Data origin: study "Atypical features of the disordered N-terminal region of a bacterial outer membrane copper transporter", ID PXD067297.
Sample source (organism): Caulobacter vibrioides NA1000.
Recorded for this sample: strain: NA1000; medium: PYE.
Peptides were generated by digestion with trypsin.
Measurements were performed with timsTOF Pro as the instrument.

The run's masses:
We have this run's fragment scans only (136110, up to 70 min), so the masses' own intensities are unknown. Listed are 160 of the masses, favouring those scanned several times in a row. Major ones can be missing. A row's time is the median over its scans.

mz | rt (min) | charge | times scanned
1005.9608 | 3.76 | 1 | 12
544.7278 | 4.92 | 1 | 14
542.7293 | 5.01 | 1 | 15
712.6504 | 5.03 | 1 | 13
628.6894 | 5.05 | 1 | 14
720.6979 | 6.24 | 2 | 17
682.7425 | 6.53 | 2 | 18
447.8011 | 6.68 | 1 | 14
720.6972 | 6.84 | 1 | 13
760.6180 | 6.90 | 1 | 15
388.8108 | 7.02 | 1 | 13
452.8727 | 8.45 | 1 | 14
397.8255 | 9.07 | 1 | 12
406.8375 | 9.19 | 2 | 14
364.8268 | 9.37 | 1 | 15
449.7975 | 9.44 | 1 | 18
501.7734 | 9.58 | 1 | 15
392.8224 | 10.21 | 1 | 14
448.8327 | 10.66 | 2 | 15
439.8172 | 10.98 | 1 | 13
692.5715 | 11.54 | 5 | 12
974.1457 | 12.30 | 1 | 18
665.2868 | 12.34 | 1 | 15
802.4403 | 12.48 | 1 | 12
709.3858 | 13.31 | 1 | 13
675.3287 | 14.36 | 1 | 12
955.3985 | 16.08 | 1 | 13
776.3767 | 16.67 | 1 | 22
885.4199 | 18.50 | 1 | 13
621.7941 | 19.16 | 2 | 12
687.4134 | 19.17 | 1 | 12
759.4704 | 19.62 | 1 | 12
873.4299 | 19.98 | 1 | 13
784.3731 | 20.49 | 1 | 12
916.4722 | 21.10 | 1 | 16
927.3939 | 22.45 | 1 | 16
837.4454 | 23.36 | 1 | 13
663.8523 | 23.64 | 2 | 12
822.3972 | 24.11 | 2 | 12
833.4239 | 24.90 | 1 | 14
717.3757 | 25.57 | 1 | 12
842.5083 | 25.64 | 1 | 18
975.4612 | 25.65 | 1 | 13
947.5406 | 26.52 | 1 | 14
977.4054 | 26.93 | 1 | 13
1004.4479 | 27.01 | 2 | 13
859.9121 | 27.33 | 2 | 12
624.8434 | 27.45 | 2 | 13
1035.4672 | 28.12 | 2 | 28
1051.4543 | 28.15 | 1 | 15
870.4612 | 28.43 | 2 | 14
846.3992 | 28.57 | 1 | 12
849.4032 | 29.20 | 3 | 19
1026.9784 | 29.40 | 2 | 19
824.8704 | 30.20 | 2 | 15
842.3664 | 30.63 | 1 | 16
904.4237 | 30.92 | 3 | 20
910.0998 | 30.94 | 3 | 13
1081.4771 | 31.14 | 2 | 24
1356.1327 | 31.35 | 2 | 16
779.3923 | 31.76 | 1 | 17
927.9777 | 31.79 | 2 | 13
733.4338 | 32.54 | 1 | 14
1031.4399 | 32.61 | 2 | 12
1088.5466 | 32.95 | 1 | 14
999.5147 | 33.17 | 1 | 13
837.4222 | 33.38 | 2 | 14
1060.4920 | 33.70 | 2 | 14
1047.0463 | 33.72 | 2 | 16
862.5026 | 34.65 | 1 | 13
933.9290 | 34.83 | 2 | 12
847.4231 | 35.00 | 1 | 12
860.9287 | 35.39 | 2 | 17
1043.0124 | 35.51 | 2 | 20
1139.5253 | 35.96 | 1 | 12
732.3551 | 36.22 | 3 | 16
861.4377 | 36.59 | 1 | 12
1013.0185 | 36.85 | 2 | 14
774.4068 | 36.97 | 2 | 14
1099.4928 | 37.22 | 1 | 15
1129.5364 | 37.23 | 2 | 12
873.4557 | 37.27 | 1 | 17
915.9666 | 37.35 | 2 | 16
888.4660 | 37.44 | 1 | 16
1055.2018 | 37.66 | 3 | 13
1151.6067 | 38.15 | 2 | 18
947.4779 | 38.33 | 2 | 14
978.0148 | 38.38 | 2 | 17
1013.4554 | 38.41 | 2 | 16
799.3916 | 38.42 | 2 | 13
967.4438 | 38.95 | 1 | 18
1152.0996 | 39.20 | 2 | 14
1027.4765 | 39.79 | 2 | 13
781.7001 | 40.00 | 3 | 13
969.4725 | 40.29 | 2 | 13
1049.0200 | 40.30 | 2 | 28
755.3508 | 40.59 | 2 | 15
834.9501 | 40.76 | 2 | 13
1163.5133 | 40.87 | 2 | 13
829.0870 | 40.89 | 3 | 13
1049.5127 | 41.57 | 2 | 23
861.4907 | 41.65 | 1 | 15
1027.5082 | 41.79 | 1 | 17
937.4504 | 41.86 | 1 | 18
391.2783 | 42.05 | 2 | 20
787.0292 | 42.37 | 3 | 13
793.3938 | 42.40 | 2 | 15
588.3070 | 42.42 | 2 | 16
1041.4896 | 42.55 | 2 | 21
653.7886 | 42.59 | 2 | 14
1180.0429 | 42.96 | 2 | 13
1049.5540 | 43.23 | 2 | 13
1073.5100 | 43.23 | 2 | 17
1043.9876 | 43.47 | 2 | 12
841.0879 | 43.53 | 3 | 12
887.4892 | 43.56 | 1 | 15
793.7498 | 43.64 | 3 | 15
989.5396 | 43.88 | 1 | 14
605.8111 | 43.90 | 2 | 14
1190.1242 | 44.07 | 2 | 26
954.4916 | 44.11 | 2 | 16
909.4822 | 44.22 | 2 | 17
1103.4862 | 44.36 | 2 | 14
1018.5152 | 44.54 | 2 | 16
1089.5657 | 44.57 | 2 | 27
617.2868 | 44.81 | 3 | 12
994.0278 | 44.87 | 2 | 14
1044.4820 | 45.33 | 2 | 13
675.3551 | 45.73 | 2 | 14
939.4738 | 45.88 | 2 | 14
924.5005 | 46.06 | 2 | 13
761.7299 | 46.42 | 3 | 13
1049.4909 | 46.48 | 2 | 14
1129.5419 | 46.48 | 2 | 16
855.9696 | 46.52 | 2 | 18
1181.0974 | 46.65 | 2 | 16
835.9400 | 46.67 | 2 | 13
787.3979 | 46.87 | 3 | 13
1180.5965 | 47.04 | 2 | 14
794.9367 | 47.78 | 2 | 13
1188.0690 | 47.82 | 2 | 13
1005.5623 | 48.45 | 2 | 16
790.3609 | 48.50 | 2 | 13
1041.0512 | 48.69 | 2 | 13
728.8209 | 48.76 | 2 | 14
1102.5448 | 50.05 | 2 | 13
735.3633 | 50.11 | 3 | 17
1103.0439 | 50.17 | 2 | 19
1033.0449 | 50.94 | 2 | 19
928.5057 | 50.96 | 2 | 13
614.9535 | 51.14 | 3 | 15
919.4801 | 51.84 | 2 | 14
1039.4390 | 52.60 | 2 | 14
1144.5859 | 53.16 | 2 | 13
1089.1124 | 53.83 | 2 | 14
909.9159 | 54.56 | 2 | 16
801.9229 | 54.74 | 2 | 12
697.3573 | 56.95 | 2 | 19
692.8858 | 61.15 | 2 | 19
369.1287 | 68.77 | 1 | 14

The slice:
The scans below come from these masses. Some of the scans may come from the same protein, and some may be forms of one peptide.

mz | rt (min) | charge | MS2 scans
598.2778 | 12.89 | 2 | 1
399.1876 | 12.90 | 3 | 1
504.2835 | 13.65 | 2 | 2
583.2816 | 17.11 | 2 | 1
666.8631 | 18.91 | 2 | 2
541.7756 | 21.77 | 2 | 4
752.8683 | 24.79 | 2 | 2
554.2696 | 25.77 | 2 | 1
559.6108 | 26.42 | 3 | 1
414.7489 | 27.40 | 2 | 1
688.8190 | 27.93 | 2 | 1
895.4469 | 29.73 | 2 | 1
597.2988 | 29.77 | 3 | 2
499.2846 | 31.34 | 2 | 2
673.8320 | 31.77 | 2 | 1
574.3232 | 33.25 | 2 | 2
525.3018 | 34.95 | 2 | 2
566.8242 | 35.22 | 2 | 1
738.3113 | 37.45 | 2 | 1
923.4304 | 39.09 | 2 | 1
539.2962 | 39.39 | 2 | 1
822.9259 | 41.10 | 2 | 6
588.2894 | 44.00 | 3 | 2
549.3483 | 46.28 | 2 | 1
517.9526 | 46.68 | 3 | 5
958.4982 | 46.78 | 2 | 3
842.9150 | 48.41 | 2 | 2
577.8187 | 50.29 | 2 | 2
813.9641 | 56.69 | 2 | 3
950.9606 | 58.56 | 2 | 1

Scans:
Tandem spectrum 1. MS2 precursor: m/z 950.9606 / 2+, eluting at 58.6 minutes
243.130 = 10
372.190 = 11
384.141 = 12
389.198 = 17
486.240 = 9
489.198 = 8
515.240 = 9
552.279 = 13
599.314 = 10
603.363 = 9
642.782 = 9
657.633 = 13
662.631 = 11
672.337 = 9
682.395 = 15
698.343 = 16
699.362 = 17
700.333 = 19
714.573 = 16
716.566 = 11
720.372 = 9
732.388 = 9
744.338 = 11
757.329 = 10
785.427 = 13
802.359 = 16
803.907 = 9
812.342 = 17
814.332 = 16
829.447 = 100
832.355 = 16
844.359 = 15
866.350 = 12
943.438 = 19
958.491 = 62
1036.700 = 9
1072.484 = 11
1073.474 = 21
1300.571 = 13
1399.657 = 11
Interpretation: GESDVNDLIEPMVLQLE
Reliability: good, 90%
From: Arginine--tRNA ligase (argS, B8H4W0)
Fragment assignments: 243.130 = y2-H2O, 389.198 = y3, 682.395 = internal PMVLQL, 732.388 = y6, 812.342 = b8-H2O, 829.447 = y7, 943.438 = b9, 958.491 = y8, 1072.484 = b10, 1300.571 = b12, 1399.657 = b13

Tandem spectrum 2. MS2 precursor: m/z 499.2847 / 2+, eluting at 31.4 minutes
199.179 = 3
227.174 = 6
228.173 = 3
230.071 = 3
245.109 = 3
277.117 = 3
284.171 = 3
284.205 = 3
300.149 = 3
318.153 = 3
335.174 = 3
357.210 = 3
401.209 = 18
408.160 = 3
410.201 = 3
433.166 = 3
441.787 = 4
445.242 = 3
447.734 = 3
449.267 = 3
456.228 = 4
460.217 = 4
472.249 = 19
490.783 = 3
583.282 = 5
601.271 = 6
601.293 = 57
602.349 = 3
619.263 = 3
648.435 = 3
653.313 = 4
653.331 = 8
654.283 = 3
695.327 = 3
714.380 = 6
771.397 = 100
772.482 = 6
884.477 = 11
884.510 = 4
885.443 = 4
Interpretation: LLGIEAPER
Reliability: firm, 99%
From: Arginine--tRNA ligase (argS, B8H4W0)
Fragment assignments: 199.179 = a2, 227.174 = b2, 401.209 = y3, 472.249 = y4, 583.282 = y5-H2O, 601.293 = y5, 714.380 = y6, 771.397 = y7, 884.477 = y8

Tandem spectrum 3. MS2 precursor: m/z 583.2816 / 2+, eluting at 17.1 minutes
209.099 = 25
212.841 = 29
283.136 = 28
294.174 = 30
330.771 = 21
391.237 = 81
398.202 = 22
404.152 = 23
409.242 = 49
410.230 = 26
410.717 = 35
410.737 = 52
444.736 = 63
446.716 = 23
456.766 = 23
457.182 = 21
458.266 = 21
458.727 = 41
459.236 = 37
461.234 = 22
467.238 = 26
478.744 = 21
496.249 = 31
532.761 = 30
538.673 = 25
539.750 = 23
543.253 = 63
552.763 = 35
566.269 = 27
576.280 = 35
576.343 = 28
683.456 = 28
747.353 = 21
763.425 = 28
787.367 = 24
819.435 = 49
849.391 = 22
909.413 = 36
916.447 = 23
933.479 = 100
Interpretation: TMNGADGKPFK
Reliability: firm, 99%
From: Arginine--tRNA ligase (argS, B8H4W0)
Fragment assignments: 391.237 = y3, 398.202 = internal DGKP, 404.152 = b4, 410.230 = y8^2+, 457.182 = b5-H2O, 458.727 = y9-NH3^2+, 467.238 = y9^2+, 532.761 = y10^2+, 576.343 = y5, 819.435 = y8, 916.447 = y9-NH3, 933.479 = y9

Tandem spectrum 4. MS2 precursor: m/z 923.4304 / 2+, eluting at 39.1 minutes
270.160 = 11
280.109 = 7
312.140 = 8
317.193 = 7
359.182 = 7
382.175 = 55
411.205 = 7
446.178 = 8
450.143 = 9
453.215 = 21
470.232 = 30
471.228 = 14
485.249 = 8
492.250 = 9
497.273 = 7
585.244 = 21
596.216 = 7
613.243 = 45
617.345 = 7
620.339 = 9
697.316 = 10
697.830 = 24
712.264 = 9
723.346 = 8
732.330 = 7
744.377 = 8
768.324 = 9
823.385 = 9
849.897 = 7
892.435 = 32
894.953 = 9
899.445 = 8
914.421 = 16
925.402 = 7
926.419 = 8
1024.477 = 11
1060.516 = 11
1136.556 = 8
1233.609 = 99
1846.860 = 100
Interpretation: FYAAC[+57.0215]PIMSADTETLR
Reliability: good, 90%
From: Arginine--tRNA ligase (argS, B8H4W0)
Fragment assignments: 382.175 = b3, 453.215 = b4, 585.244 = a5, 613.243 = b5, 697.316 = y12^2+, 823.385 = b7, 849.897 = y15^2+, 892.435 = y8, 914.421 = p-H2O^2+, 1136.556 = y10, 1233.609 = y11

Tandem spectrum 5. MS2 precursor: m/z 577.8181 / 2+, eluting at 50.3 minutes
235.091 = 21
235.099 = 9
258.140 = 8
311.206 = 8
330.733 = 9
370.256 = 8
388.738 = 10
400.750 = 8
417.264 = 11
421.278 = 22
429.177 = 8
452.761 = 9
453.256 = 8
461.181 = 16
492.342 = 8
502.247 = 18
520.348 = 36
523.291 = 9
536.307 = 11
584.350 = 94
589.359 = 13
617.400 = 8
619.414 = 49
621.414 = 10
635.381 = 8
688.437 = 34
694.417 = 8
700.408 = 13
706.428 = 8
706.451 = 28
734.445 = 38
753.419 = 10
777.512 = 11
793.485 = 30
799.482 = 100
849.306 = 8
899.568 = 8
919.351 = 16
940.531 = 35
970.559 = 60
Interpretation: DVPPLLVVSSE
Reliability: fair, 75%
From: Arginine--tRNA ligase (argS, B8H4W0), if the peptide is right
Fragment assignments: 235.091 = y2, 502.247 = y5-H2O, 635.381 = b6, 706.451 = a7, 734.445 = b7, 940.531 = y9

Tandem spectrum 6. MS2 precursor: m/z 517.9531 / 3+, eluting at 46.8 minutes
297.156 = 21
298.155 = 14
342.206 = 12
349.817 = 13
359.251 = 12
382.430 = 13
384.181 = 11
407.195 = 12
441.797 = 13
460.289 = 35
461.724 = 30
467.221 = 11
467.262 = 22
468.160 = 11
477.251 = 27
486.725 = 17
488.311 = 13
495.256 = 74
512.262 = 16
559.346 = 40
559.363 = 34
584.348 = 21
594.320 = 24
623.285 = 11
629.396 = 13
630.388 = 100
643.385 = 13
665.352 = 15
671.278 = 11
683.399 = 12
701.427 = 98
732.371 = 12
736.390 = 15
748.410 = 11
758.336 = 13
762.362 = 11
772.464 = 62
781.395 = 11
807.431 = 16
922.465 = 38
Interpretation: GEPTPAQVAAAVTAIR
Reliability: good, 90%
From: Anthranilate phosphoribosyltransferase (trpD, B8GWP8)
Fragment assignments: 297.156 = internal PAQ, 460.289 = y4, 467.262 = internal PAQVA, 495.256 = internal PTPAQ, 559.363 = y5, 584.348 = y12^2+, 630.388 = y6, 683.399 = y14^2+, 701.427 = y7, 772.464 = y8, 922.465 = b10

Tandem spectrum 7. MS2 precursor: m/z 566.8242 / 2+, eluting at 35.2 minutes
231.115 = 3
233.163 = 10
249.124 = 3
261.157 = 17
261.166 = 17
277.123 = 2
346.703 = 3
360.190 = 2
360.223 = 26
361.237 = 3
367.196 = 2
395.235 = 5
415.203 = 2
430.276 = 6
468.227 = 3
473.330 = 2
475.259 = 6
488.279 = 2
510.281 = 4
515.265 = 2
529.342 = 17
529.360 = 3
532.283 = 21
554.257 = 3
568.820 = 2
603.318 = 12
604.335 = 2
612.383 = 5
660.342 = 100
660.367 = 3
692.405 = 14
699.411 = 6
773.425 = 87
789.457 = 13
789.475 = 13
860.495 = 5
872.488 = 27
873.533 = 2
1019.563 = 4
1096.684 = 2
Interpretation: LFVIGAGSGGVR
Reliability: firm, 99%
From: Glutathione reductase (CCNA_02387, A0A0H3C9N8)
Fragment assignments: 233.163 = a2, 261.157 = b2, 360.223 = b3, 475.259 = y5, 510.281 = y11^2+, 515.265 = y6-NH3, 532.283 = y6, 603.318 = y7, 660.342 = y8, 773.425 = y9, 872.488 = y10, 1019.563 = y11

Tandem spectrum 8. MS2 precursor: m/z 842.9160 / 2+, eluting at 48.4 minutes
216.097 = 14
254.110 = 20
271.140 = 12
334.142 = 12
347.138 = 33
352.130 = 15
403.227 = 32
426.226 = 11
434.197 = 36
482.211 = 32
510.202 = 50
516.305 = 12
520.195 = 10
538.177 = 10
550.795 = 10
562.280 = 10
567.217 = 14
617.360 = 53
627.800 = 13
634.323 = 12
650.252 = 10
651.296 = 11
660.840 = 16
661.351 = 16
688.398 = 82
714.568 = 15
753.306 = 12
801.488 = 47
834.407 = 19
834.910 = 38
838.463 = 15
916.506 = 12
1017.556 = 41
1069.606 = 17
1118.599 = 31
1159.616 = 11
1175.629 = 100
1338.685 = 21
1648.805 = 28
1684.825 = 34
Interpretation: GSAMYGTTDLATILDR
Reliability: firm, 99%
From: Arginine--tRNA ligase (argS, B8H4W0)
Fragment assignments: 216.097 = b3, 347.138 = b4, 352.130 = internal MYG, 403.227 = y3, 510.202 = b5, 516.305 = y4, 550.795 = y10-H2O^2+, 567.217 = b6, 617.360 = y5, 650.252 = b7-H2O, 660.840 = y12-H2O^2+, 688.398 = y6, 801.488 = y7, 834.407 = p-NH3^2+, 834.910 = p-NH3^2+ isotope, 916.506 = y8, 1017.556 = y9, 1118.599 = y10, 1175.629 = y11, 1338.685 = y12, 1684.825 = p

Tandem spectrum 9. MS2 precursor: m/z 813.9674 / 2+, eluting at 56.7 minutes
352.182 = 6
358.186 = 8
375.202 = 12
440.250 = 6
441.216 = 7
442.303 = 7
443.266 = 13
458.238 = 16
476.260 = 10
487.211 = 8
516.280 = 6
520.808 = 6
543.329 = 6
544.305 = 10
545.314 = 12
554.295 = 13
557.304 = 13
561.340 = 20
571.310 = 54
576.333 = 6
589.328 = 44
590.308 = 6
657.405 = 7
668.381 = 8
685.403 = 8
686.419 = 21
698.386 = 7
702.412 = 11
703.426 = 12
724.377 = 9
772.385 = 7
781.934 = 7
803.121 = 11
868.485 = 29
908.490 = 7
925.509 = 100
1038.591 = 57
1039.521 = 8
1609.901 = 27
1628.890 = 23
Interpretation: TIFNLLGPLTNPAGAK
Reliability: good, 90%
From: Anthranilate phosphoribosyltransferase (trpD, B8GWP8)
Fragment assignments: 375.202 = internal IFN, 443.266 = y5, 458.238 = b4-H2O, 476.260 = b4, 557.304 = y6, 561.340 = a5, 576.333 = y12^2+, 589.328 = b5, 685.403 = b6-NH3, 698.386 = y14-NH3^2+, 702.412 = b6, 868.485 = y9, 908.490 = y10-NH3, 925.509 = y10, 1038.591 = y11

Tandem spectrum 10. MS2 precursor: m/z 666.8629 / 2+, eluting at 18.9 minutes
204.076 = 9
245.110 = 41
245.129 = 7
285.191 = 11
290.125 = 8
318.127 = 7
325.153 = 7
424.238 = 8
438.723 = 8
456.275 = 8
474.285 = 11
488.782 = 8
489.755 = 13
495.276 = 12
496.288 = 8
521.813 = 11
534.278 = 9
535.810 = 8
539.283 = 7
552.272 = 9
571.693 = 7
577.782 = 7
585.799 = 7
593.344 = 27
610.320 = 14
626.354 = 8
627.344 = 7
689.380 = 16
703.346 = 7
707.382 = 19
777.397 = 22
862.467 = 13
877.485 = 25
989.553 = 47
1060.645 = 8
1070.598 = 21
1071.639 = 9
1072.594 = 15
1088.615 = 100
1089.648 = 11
Interpretation: LVAATHNPGKVPE
Reliability: firm, 99%
From: dITP/XTP pyrophosphatase (CC_0146, Q9ABS4)
Fragment assignments: 245.110 = y2, 285.191 = internal GKV, 456.275 = b5, 489.755 = y9^2+, 495.276 = b10^2+, 535.810 = b11-H2O^2+, 552.272 = y11-NH3^2+, 593.344 = b6, 610.320 = y12^2+, 626.354 = y6, 689.380 = b7-H2O, 707.382 = b7, 989.553 = b10, 1070.598 = b11-H2O, 1088.615 = b11

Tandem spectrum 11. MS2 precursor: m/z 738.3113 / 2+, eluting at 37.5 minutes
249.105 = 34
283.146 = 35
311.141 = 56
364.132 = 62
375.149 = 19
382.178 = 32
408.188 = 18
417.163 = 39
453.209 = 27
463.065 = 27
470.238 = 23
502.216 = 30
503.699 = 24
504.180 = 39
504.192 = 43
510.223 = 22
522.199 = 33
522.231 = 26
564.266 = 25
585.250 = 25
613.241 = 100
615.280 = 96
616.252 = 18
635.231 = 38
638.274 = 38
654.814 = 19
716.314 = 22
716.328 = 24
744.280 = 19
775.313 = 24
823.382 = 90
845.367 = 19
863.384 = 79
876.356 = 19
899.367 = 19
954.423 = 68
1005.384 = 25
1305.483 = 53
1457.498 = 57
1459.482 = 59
Compared with scan 4, this peptide measures about 370.24 Da lighter. Shared peaks include that scan's b3, b4, b5 and b7. Moved by the same mass: that scan's y8 to 522.199 (y5 here), y11 to 863.384 (y8 here).
Interpretation: FYAAC[+57.0215]PIMSADTE
Reliability: firm, 99%
From: Arginine--tRNA ligase (argS, B8H4W0)
Fragment assignments: 249.105 = y2, 283.146 = a2, 311.141 = b2, 364.132 = y3, 375.149 = internal SADT, 382.178 = b3, 417.163 = y4-H2O, 453.209 = b4, 502.216 = internal C[+57.0215]PIM, 504.192 = y5-H2O, 522.199 = y5, 585.250 = a5, 613.241 = b5, 615.280 = internal PIMSAD, 635.231 = y6-H2O, 823.382 = b7, 845.367 = y8-H2O, 863.384 = y8, 954.423 = b8, 1005.384 = y9-H2O

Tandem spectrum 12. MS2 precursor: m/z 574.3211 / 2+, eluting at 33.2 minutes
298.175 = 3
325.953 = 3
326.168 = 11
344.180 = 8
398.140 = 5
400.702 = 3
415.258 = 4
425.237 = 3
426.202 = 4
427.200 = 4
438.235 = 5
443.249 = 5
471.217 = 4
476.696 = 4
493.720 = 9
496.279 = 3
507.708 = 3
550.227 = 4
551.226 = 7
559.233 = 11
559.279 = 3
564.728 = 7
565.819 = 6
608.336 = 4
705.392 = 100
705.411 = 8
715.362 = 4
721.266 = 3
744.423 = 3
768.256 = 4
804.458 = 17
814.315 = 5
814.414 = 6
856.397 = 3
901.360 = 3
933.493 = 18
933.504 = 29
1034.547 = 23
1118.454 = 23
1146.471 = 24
Interpretation: ITEVPLGGSFK
Reliability: firm, 99%
From: Metal-dependent hydrolase (CCNA_02012, A0A0H3C8R5)
Fragment assignments: 326.168 = b3-H2O, 344.180 = b3, 425.237 = b4-H2O, 438.235 = y4, 443.249 = b4, 608.336 = y6, 705.392 = y7, 804.458 = y8, 933.504 = y9, 1034.547 = y10

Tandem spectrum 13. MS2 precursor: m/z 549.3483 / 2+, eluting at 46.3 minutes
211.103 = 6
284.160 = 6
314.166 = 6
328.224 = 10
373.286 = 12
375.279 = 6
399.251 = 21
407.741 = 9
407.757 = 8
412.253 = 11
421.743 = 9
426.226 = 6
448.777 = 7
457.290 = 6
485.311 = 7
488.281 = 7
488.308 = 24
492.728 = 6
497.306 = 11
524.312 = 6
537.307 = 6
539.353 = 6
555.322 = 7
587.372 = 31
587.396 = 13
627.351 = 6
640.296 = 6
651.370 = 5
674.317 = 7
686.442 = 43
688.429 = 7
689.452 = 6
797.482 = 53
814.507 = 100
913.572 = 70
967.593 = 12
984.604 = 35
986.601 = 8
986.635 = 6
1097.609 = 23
Interpretation: IAVQVVDILK
Reliability: firm, 99%
From: Arginine--tRNA ligase (argS, B8H4W0)
Fragment assignments: 373.286 = y3, 407.757 = y7^2+, 412.253 = b4, 448.777 = y8-NH3^2+, 457.290 = y8^2+, 488.308 = y4, 587.372 = y5, 686.442 = y6, 797.482 = y7-NH3, 814.507 = y7, 913.572 = y8, 967.593 = y9-NH3, 984.604 = y9

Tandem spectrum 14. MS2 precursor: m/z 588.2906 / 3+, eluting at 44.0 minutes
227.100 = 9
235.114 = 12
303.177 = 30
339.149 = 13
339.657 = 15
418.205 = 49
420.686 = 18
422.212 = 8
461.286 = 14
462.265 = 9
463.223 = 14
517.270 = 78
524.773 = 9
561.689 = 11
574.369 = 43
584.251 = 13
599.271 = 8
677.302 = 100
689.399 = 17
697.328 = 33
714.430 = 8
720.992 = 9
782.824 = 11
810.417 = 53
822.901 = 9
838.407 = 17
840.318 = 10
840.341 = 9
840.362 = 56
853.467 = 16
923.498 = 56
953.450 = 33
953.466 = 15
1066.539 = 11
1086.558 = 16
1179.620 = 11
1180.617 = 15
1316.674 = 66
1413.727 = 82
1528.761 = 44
Interpretation: SFDPHLILYC[+57.0215]VDQR
Reliability: firm, 99%
From: Arginine--tRNA ligase (argS, B8H4W0)
Fragment assignments: 303.177 = y2, 339.149 = y5^2+, 418.205 = y3, 420.686 = y6^2+, 461.286 = internal PHLI, 517.270 = y4, 524.773 = y8-H2O^2+, 574.369 = internal PHLIL, 584.251 = b5, 677.302 = y5, 697.328 = b6, 810.417 = b7, 838.407 = y13^2+, 840.362 = y6, 923.498 = b8, 953.450 = y7, 1066.539 = y8, 1086.558 = b9, 1179.620 = y9, 1180.617 = y9 isotope, 1316.674 = y10, 1413.727 = y11, 1528.761 = y12

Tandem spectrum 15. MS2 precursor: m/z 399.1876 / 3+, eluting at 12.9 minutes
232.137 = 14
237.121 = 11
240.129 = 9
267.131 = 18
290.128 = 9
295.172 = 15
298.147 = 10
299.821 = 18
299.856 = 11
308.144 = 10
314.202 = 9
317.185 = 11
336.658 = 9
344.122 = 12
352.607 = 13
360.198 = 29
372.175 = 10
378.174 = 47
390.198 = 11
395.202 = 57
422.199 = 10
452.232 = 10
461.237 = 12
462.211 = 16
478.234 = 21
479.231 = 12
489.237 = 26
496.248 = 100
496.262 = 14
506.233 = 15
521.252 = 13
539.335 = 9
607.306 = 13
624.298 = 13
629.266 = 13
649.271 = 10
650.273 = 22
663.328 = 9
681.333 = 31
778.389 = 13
Interpretation: C[+57.0215]EKPGGATYGR
Reliability: firm, 99%
From: Uncharacterized protein (CCNA_01533, A0A0H3C7L3)
Fragment assignments: 232.137 = y2, 378.174 = y3-NH3, 395.202 = y3, 478.234 = y4-H2O, 479.231 = y4-NH3, 496.248 = y4, 624.298 = y6, 629.266 = b6, 663.328 = y7-H2O, 681.333 = y7, 778.389 = y8

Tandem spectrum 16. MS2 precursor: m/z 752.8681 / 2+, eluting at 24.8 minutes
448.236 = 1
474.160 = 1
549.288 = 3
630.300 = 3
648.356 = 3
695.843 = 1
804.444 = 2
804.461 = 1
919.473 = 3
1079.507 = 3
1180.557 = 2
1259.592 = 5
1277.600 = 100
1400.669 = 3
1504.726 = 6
Interpretation: NLPTC[+57.0215]DGVVTTAEK
Reliability: firm, 99%
From: Lipoprotein (CCNA_02379, A0A0H3CBX8)
Fragment assignments: 448.236 = y4, 549.288 = y5, 630.300 = y12-H2O^2+, 648.356 = y6, 695.843 = y13^2+, 804.444 = y8, 919.473 = y9, 1079.507 = y10, 1180.557 = y11, 1259.592 = y12-H2O, 1277.600 = y12, 1504.726 = p

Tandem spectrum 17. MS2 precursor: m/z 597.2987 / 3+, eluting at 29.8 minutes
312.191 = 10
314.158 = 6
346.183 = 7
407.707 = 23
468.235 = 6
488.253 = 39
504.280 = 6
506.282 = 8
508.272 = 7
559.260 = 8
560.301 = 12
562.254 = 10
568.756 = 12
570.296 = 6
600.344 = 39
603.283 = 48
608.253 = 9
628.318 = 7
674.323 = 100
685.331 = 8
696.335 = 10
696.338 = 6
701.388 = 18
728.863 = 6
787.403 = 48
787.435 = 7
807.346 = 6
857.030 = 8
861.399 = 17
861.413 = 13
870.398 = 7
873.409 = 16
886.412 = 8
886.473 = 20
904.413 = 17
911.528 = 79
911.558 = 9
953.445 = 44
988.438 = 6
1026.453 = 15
Interpretation: QIGSASTC[+57.0215]VVIADAANGR
Reliability: good, 90%
From: Lipoprotein (CCNA_02379, A0A0H3CBX8)
Fragment assignments: 346.183 = y3, 488.253 = y5, 603.283 = y6, 674.323 = y7, 787.403 = y8, 886.412 = b9-H2O, 886.473 = y9, 904.413 = b9

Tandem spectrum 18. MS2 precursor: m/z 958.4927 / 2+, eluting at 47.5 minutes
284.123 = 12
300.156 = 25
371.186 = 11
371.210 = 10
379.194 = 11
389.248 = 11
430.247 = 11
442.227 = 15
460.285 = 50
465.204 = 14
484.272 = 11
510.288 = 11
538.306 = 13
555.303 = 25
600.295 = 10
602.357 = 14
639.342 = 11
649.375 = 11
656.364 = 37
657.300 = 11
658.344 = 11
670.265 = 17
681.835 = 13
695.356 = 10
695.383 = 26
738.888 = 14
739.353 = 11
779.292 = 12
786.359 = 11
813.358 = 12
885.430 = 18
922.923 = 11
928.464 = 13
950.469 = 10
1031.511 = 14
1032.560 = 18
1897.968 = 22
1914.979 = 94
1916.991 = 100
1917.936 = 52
Interpretation: AALADLTGGDPAFNAAALTR
Reliability: good, 90%
From: Anthranilate phosphoribosyltransferase (trpD, B8GWP8)
Fragment assignments: 284.123 = internal DPA, 300.156 = internal LAD, 389.248 = y3, 442.227 = b5, 460.285 = y4, 555.303 = b6, 602.357 = y6, 656.364 = b7, 695.356 = b8-H2O, 885.430 = b10

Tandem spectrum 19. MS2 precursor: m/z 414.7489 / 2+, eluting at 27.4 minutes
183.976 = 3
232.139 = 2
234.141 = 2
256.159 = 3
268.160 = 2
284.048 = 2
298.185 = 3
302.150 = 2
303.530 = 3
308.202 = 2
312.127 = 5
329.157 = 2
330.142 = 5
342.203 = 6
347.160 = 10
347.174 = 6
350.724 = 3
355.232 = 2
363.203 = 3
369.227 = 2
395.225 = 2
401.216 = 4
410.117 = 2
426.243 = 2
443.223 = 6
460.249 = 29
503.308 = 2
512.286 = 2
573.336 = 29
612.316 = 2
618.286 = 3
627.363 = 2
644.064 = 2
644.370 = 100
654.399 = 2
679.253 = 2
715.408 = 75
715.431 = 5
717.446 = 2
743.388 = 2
Interpretation: IAALLDGR
Reliability: firm, 99%
From: dITP/XTP pyrophosphatase (CC_0146, Q9ABS4)
Fragment assignments: 232.139 = y2, 329.157 = y3-H2O, 330.142 = y3-NH3, 342.203 = internal LLD, 443.223 = y4-NH3, 460.249 = y4, 573.336 = y5, 644.370 = y6, 715.408 = y7

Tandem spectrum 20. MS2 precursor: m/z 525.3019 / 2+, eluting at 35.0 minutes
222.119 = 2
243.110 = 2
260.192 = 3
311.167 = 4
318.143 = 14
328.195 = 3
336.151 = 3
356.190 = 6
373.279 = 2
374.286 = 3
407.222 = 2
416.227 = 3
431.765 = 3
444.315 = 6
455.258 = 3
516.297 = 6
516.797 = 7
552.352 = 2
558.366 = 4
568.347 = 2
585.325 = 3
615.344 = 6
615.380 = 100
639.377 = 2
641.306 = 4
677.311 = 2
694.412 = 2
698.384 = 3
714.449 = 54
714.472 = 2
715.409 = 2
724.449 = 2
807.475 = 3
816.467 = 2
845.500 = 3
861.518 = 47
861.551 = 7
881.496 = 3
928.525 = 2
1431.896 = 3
Interpretation: STFVGNALLK
Reliability: firm, 99%
From: dITP/XTP pyrophosphatase (CC_0146, Q9ABS4)
Fragment assignments: 243.110 = internal GNA, 260.192 = y2, 318.143 = b3-H2O, 336.151 = b3, 356.190 = internal GNAL, 373.279 = y3, 444.315 = y4, 516.297 = p-H2O^2+, 516.797 = p-NH3^2+, 558.366 = y5, 615.380 = y6, 714.449 = y7, 861.518 = y8

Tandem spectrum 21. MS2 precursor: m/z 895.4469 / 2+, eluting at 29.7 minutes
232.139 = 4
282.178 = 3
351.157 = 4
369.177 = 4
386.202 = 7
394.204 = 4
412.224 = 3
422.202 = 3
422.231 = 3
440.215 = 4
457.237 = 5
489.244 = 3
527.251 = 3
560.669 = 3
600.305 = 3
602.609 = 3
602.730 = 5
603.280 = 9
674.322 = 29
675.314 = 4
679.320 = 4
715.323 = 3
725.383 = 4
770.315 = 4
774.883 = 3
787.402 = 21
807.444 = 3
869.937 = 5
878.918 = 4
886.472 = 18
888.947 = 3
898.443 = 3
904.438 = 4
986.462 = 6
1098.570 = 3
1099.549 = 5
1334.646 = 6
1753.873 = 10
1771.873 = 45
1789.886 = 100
The same neutral mass as scan 17, in a different charge state and at about the same time. The peaks in common include that scan's y6, y7, y8 and y9.
Interpretation: QIGSASTC[+57.0215]VVIADAANGR
Reliability: good, 90%
From: Lipoprotein (CCNA_02379, A0A0H3CBX8)
Fragment assignments: 232.139 = y2, 369.177 = b4-NH3, 386.202 = b4, 440.215 = b5-NH3, 457.237 = b5, 527.251 = b6-NH3, 603.280 = y6, 674.322 = y7, 774.883 = y16^2+, 787.402 = y8, 886.472 = y9, 986.462 = b10-NH3, 1098.570 = b11-H2O, 1099.549 = b11-NH3, 1789.886 = p

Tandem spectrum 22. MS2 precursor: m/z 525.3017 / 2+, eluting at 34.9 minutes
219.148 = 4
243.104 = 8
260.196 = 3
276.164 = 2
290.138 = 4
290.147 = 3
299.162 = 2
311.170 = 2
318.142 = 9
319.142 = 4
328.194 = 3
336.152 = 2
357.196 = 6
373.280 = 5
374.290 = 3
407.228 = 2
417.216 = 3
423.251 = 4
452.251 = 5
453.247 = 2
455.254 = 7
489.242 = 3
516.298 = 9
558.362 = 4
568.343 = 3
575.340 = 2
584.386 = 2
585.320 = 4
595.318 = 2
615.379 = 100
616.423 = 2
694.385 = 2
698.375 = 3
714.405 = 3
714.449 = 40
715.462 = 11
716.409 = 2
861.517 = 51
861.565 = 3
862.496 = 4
Same precursor as scan 20 and at about the same time. Shared peaks include that scan's b3, y2, y3, y5, y6, y7 and y8.
Interpretation: STFVGNALLK
Reliability: firm, 99%
From: dITP/XTP pyrophosphatase (CC_0146, Q9ABS4)
Fragment assignments: 260.196 = y2, 318.142 = b3-H2O, 336.152 = b3, 373.280 = y3, 417.216 = b4-H2O, 516.298 = p-H2O^2+, 558.362 = y5, 615.379 = y6, 714.449 = y7, 861.517 = y8

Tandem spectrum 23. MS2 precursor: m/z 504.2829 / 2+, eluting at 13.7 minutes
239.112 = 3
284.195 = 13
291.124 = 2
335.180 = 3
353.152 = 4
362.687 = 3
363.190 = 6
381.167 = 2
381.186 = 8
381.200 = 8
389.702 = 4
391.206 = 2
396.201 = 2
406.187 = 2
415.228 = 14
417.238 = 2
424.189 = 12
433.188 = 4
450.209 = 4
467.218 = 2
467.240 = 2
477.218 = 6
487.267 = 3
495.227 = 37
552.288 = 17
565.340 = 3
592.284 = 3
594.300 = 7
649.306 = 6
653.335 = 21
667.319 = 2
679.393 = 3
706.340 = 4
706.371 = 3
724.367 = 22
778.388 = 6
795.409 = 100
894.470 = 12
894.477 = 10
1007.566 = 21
Interpretation: LVAATHNPGK
Reliability: firm, 99%
From: dITP/XTP pyrophosphatase (CC_0146, Q9ABS4)
Fragment assignments: 239.112 = internal TH, 284.195 = b3, 353.152 = internal THN, 362.687 = y7^2+, 381.186 = internal AATH, 415.228 = y4, 424.189 = internal ATHN, 450.209 = internal THNP, 552.288 = y5, 653.335 = y6, 706.371 = y7-H2O, 724.367 = y7, 778.388 = y8-NH3, 795.409 = y8, 894.477 = y9, 1007.566 = p

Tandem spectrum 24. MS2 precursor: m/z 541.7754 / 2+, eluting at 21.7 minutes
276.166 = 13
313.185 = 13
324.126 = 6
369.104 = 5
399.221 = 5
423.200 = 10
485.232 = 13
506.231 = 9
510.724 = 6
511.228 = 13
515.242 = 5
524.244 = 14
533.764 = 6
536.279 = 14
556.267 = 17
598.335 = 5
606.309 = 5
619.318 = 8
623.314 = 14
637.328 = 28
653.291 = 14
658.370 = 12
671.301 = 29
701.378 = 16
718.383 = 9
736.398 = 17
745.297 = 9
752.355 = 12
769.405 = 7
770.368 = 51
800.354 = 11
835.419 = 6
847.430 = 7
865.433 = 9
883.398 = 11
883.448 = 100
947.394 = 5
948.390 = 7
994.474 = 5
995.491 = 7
Interpretation: AQIVDAHTVE
Reliability: firm, 99%
From: Glutathione reductase (CCNA_02387, A0A0H3C9N8)
Fragment assignments: 313.185 = b3, 324.126 = internal DAH, 399.221 = internal IVDA, 485.232 = y4, 556.267 = y5, 653.291 = y6-H2O, 671.301 = y6, 752.355 = y7-H2O, 770.368 = y7, 865.433 = y8-H2O, 883.448 = y8, 994.474 = y9-NH3

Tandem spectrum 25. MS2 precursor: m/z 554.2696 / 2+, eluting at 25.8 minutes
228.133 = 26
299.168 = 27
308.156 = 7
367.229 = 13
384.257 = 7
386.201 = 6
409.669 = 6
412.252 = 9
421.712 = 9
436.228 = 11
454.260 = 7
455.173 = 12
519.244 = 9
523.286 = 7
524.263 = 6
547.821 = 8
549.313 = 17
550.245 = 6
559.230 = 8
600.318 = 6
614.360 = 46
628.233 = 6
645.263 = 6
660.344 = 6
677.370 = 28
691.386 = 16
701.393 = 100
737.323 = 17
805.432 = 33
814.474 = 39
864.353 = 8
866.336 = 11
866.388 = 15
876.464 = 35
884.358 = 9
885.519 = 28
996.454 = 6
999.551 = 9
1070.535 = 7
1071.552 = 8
Interpretation: AC[+57.0215]AQQLFGGR
Reliability: firm, 99%
From: Uncharacterized protein (CCNA_01533, A0A0H3C7L3)
Fragment assignments: 436.228 = y4, 549.313 = y5, 559.230 = b5, 660.344 = y6-NH3, 677.370 = y6, 805.432 = y7, 876.464 = y8

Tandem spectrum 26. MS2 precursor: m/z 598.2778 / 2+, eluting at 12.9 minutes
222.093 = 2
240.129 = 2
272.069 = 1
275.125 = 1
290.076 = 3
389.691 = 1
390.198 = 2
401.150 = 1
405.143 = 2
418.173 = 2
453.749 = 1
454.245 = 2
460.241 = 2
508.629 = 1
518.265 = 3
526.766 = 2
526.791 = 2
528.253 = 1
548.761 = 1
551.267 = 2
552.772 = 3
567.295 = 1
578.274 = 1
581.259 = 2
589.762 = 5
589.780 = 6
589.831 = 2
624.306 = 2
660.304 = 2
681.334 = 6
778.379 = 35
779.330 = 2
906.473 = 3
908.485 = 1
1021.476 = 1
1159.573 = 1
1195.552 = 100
Same neutral mass as scan 15, in a different charge state and at about the same time. Recurring here: scan 15's y6, y7 and y8.
Interpretation: C[+57.0215]EKPGGATYGR
Reliability: firm, 99%
From: Uncharacterized protein (CCNA_01533, A0A0H3C7L3)
Fragment assignments: 272.069 = b2-H2O, 290.076 = b2, 389.691 = y8^2+, 401.150 = b3-NH3, 418.173 = b3, 453.749 = y9^2+, 518.265 = y10^2+, 567.295 = y5, 589.762 = p-NH3^2+, 624.306 = y6, 681.334 = y7, 778.379 = y8, 906.473 = y9, 1195.552 = p

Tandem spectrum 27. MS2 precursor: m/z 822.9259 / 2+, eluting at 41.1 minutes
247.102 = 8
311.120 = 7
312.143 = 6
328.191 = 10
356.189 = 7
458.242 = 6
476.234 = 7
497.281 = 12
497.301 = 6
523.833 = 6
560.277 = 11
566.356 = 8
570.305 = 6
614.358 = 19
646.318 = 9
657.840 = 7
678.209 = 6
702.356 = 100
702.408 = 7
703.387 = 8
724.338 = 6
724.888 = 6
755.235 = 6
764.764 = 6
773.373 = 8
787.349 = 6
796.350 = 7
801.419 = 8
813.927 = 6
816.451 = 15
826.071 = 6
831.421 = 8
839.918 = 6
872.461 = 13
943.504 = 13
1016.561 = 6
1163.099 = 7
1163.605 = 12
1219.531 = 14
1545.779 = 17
Interpretation: AAAAAFQAAGLPPEFGR
Reliability: good, 85%
From: Arginine--tRNA ligase (argS, B8H4W0)
Fragment assignments: 356.189 = b5, 702.356 = b8, 813.927 = p-H2O^2+, 872.461 = y8, 943.504 = b11

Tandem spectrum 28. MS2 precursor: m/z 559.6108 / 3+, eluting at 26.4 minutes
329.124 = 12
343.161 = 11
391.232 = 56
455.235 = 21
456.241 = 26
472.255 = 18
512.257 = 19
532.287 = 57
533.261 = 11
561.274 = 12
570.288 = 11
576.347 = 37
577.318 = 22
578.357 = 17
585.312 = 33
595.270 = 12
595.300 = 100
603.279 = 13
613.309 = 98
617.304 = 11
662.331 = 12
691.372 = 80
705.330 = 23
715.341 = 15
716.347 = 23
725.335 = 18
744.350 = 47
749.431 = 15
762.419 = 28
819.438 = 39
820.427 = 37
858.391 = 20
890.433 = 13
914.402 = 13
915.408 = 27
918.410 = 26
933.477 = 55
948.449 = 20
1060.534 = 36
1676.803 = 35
Relative to scan 3, the neutral mass is about 511.26 Da heavier. Shared peaks include that scan's y3, y5, y8 and y9. Shifted by that mass: scan 3's b4 to 915.408 (b9 here).
Interpretation: HIGFGTMNGADGKPFK
Reliability: firm, 99%
From: Arginine--tRNA ligase (argS, B8H4W0)
Fragment assignments: 391.232 = y3, 455.235 = b4, 512.257 = b5, 576.347 = y5, 585.312 = a6, 595.300 = b6-H2O, 603.279 = y12-NH3^2+, 613.309 = b6, 691.372 = y6, 705.330 = y14-NH3^2+, 744.350 = b7, 762.419 = y7, 819.438 = y8, 858.391 = b8, 915.408 = b9, 933.477 = y9

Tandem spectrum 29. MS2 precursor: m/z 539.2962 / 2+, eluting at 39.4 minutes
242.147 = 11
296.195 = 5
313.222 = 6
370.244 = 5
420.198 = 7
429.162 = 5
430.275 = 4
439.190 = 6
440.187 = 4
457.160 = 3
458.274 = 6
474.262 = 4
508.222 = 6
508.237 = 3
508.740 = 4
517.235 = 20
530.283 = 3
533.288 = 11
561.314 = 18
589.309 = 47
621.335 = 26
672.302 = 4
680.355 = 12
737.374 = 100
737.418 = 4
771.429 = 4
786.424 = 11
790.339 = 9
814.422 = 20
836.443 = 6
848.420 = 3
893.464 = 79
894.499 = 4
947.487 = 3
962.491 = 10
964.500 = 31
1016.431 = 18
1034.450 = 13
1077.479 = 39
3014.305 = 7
Interpretation: IAGVGFINMR
Reliability: firm, 99%
From: Arginine--tRNA ligase (argS, B8H4W0)
Fragment assignments: 242.147 = b3, 420.198 = y3, 533.288 = y4, 680.355 = y5, 737.374 = y6, 836.443 = y7, 893.464 = y8, 964.500 = y9

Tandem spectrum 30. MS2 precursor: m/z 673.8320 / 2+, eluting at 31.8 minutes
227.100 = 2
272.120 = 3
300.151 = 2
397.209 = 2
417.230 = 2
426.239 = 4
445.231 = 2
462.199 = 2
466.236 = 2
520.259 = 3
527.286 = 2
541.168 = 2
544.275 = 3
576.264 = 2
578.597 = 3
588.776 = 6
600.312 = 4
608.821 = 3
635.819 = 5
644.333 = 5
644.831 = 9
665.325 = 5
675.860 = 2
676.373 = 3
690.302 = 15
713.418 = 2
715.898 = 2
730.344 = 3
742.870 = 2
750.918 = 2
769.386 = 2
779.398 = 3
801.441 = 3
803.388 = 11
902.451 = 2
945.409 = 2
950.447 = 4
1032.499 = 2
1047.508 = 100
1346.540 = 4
Interpretation: GLEPFINDDQAK
Reliability: firm, 99%
From: Metal-dependent hydrolase (CCNA_02012, A0A0H3C8R5)
Fragment assignments: 227.100 = internal EP, 300.151 = b3, 397.209 = b4, 544.275 = b5, 576.264 = y5, 588.776 = y10^2+, 665.325 = p-NH3^2+, 690.302 = y6, 803.388 = y7, 950.447 = y8, 1047.508 = y9

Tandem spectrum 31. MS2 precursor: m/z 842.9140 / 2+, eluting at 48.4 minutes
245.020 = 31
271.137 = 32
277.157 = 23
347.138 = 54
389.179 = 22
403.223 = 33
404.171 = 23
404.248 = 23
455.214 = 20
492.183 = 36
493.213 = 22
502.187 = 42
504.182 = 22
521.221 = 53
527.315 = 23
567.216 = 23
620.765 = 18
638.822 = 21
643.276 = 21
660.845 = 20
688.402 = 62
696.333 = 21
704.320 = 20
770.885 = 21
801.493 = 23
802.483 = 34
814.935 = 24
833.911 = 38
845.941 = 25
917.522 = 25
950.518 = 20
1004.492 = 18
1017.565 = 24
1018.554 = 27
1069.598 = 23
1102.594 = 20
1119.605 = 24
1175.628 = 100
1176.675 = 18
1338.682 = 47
Same precursor as scan 8 and at about the same time. Shared peaks include scan 8's b4, b6, y3, y6, y7, y9, y11 and y12.
Interpretation: GSAMYGTTDLATILDR
Reliability: firm, 99%
From: Arginine--tRNA ligase (argS, B8H4W0)
Fragment assignments: 347.138 = b4, 403.223 = y3, 492.183 = b5-H2O, 567.216 = b6, 660.845 = y12-H2O^2+, 688.402 = y6, 770.885 = y14^2+, 801.493 = y7, 833.911 = p-H2O^2+, 1017.565 = y9, 1175.628 = y11, 1338.682 = y12

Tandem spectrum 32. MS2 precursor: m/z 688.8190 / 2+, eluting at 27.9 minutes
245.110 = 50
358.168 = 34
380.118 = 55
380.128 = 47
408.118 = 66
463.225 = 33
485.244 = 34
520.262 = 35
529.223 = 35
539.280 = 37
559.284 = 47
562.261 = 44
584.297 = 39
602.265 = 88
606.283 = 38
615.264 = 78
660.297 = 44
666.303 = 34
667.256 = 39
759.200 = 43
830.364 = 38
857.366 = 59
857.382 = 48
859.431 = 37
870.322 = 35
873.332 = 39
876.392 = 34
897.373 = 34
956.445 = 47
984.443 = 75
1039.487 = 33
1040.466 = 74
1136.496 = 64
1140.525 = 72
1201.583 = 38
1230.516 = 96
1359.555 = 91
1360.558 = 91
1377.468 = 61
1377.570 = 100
Interpretation: NLPTC[+57.0215]DGVVTTAE
Reliability: tentative, 60%
From: Lipoprotein (CCNA_02379, A0A0H3CBX8), if the peptide is right
Fragment assignments: 520.262 = y5, 857.382 = b8, 956.445 = b9, 1039.487 = b10-H2O, 1040.466 = b10-NH3, 1140.525 = b11-H2O

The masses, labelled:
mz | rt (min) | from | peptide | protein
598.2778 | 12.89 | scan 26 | C[+57.0215]EKPGGATYGR | Uncharacterized protein (A0A0H3C7L3)
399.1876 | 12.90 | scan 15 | C[+57.0215]EKPGGATYGR | Uncharacterized protein (A0A0H3C7L3)
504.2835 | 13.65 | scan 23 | LVAATHNPGK | CC_0146
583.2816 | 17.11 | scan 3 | TMNGADGKPFK | argS
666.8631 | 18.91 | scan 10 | LVAATHNPGKVPE | CC_0146
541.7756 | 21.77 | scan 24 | AQIVDAHTVE | Glutathione reductase (A0A0H3C9N8)
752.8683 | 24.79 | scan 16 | NLPTC[+57.0215]DGVVTTAEK | Lipoprotein (A0A0H3CBX8)
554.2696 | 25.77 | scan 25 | AC[+57.0215]AQQLFGGR | Uncharacterized protein (A0A0H3C7L3)
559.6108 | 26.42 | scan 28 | HIGFGTMNGADGKPFK | argS
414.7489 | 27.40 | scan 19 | IAALLDGR | CC_0146
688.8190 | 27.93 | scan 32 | NLPTC[+57.0215]DGVVTTAE (uncertain) | Lipoprotein (A0A0H3CBX8), if the peptide is right
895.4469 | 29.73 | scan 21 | QIGSASTC[+57.0215]VVIADAANGR | Lipoprotein (A0A0H3CBX8)
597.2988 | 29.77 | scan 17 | QIGSASTC[+57.0215]VVIADAANGR | Lipoprotein (A0A0H3CBX8)
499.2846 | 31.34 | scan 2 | LLGIEAPER | argS
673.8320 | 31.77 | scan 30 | GLEPFINDDQAK | Metal-dependent hydrolase (A0A0H3C8R5)
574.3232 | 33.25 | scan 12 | ITEVPLGGSFK | Metal-dependent hydrolase (A0A0H3C8R5)
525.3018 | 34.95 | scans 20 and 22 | STFVGNALLK | CC_0146
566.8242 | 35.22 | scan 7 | LFVIGAGSGGVR | Glutathione reductase (A0A0H3C9N8)
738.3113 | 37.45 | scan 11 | FYAAC[+57.0215]PIMSADTE | argS
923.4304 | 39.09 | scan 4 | FYAAC[+57.0215]PIMSADTETLR | argS
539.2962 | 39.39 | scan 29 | IAGVGFINMR | argS
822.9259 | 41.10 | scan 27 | AAAAAFQAAGLPPEFGR | argS
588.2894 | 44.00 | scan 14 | SFDPHLILYC[+57.0215]VDQR | argS
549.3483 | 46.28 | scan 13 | IAVQVVDILK | argS
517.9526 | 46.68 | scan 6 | GEPTPAQVAAAVTAIR | trpD
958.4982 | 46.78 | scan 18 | AALADLTGGDPAFNAAALTR | trpD
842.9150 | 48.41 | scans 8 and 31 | GSAMYGTTDLATILDR | argS
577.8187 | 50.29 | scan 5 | DVPPLLVVSSE (uncertain) | argS, if the peptide is right
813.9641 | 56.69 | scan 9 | TIFNLLGPLTNPAGAK | trpD
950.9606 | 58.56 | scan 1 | GESDVNDLIEPMVLQLE | argS

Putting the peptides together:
- Scans 1, 2, 3, 4, 8, 11, 13, 14, 27, 28, 29 and 31: 11 peptides of Arginine--tRNA ligase (argS, B8H4W0). These scans cover residues 11-27, 58-67, 77-86, 282-298, 333-348, 351-364, 389-404, 556-571 and 591-599 of its 600 residues. Scan 5 may belong here too.
- Scans 6, 9 and 18: 3 peptides of Anthranilate phosphoribosyltransferase (trpD, B8GWP8). These scans cover residues 33-48, 175-190 and 259-278 of its 341 residues.
- Scans 7 and 24: 2 peptides of Glutathione reductase (CCNA_02387, A0A0H3C9N8). These scans cover residues 8-19 and 115-124 of its 466 residues.
- Scans 10, 19, 20, 22 and 23: 4 peptides of dITP/XTP pyrophosphatase (CC_0146, Q9ABS4). These scans cover residues 5-25 and 44-53 of its 194 residues.
- Scans 12 and 30: 2 peptides of Metal-dependent hydrolase (CCNA_02012, A0A0H3C8R5). These scans cover residues 123-133 and 279-290 of its 559 residues.
- Scans 15, 25 and 26: 2 peptides of Uncharacterized protein (CCNA_01533, A0A0H3C7L3). These scans cover residues 171-191 of its 229 residues.
- Scans 16, 17 and 21: 2 peptides of Lipoprotein (CCNA_02379, A0A0H3CBX8). These scans cover residues 42-59 and 73-86 of its 159 residues. Scan 32 may belong here too.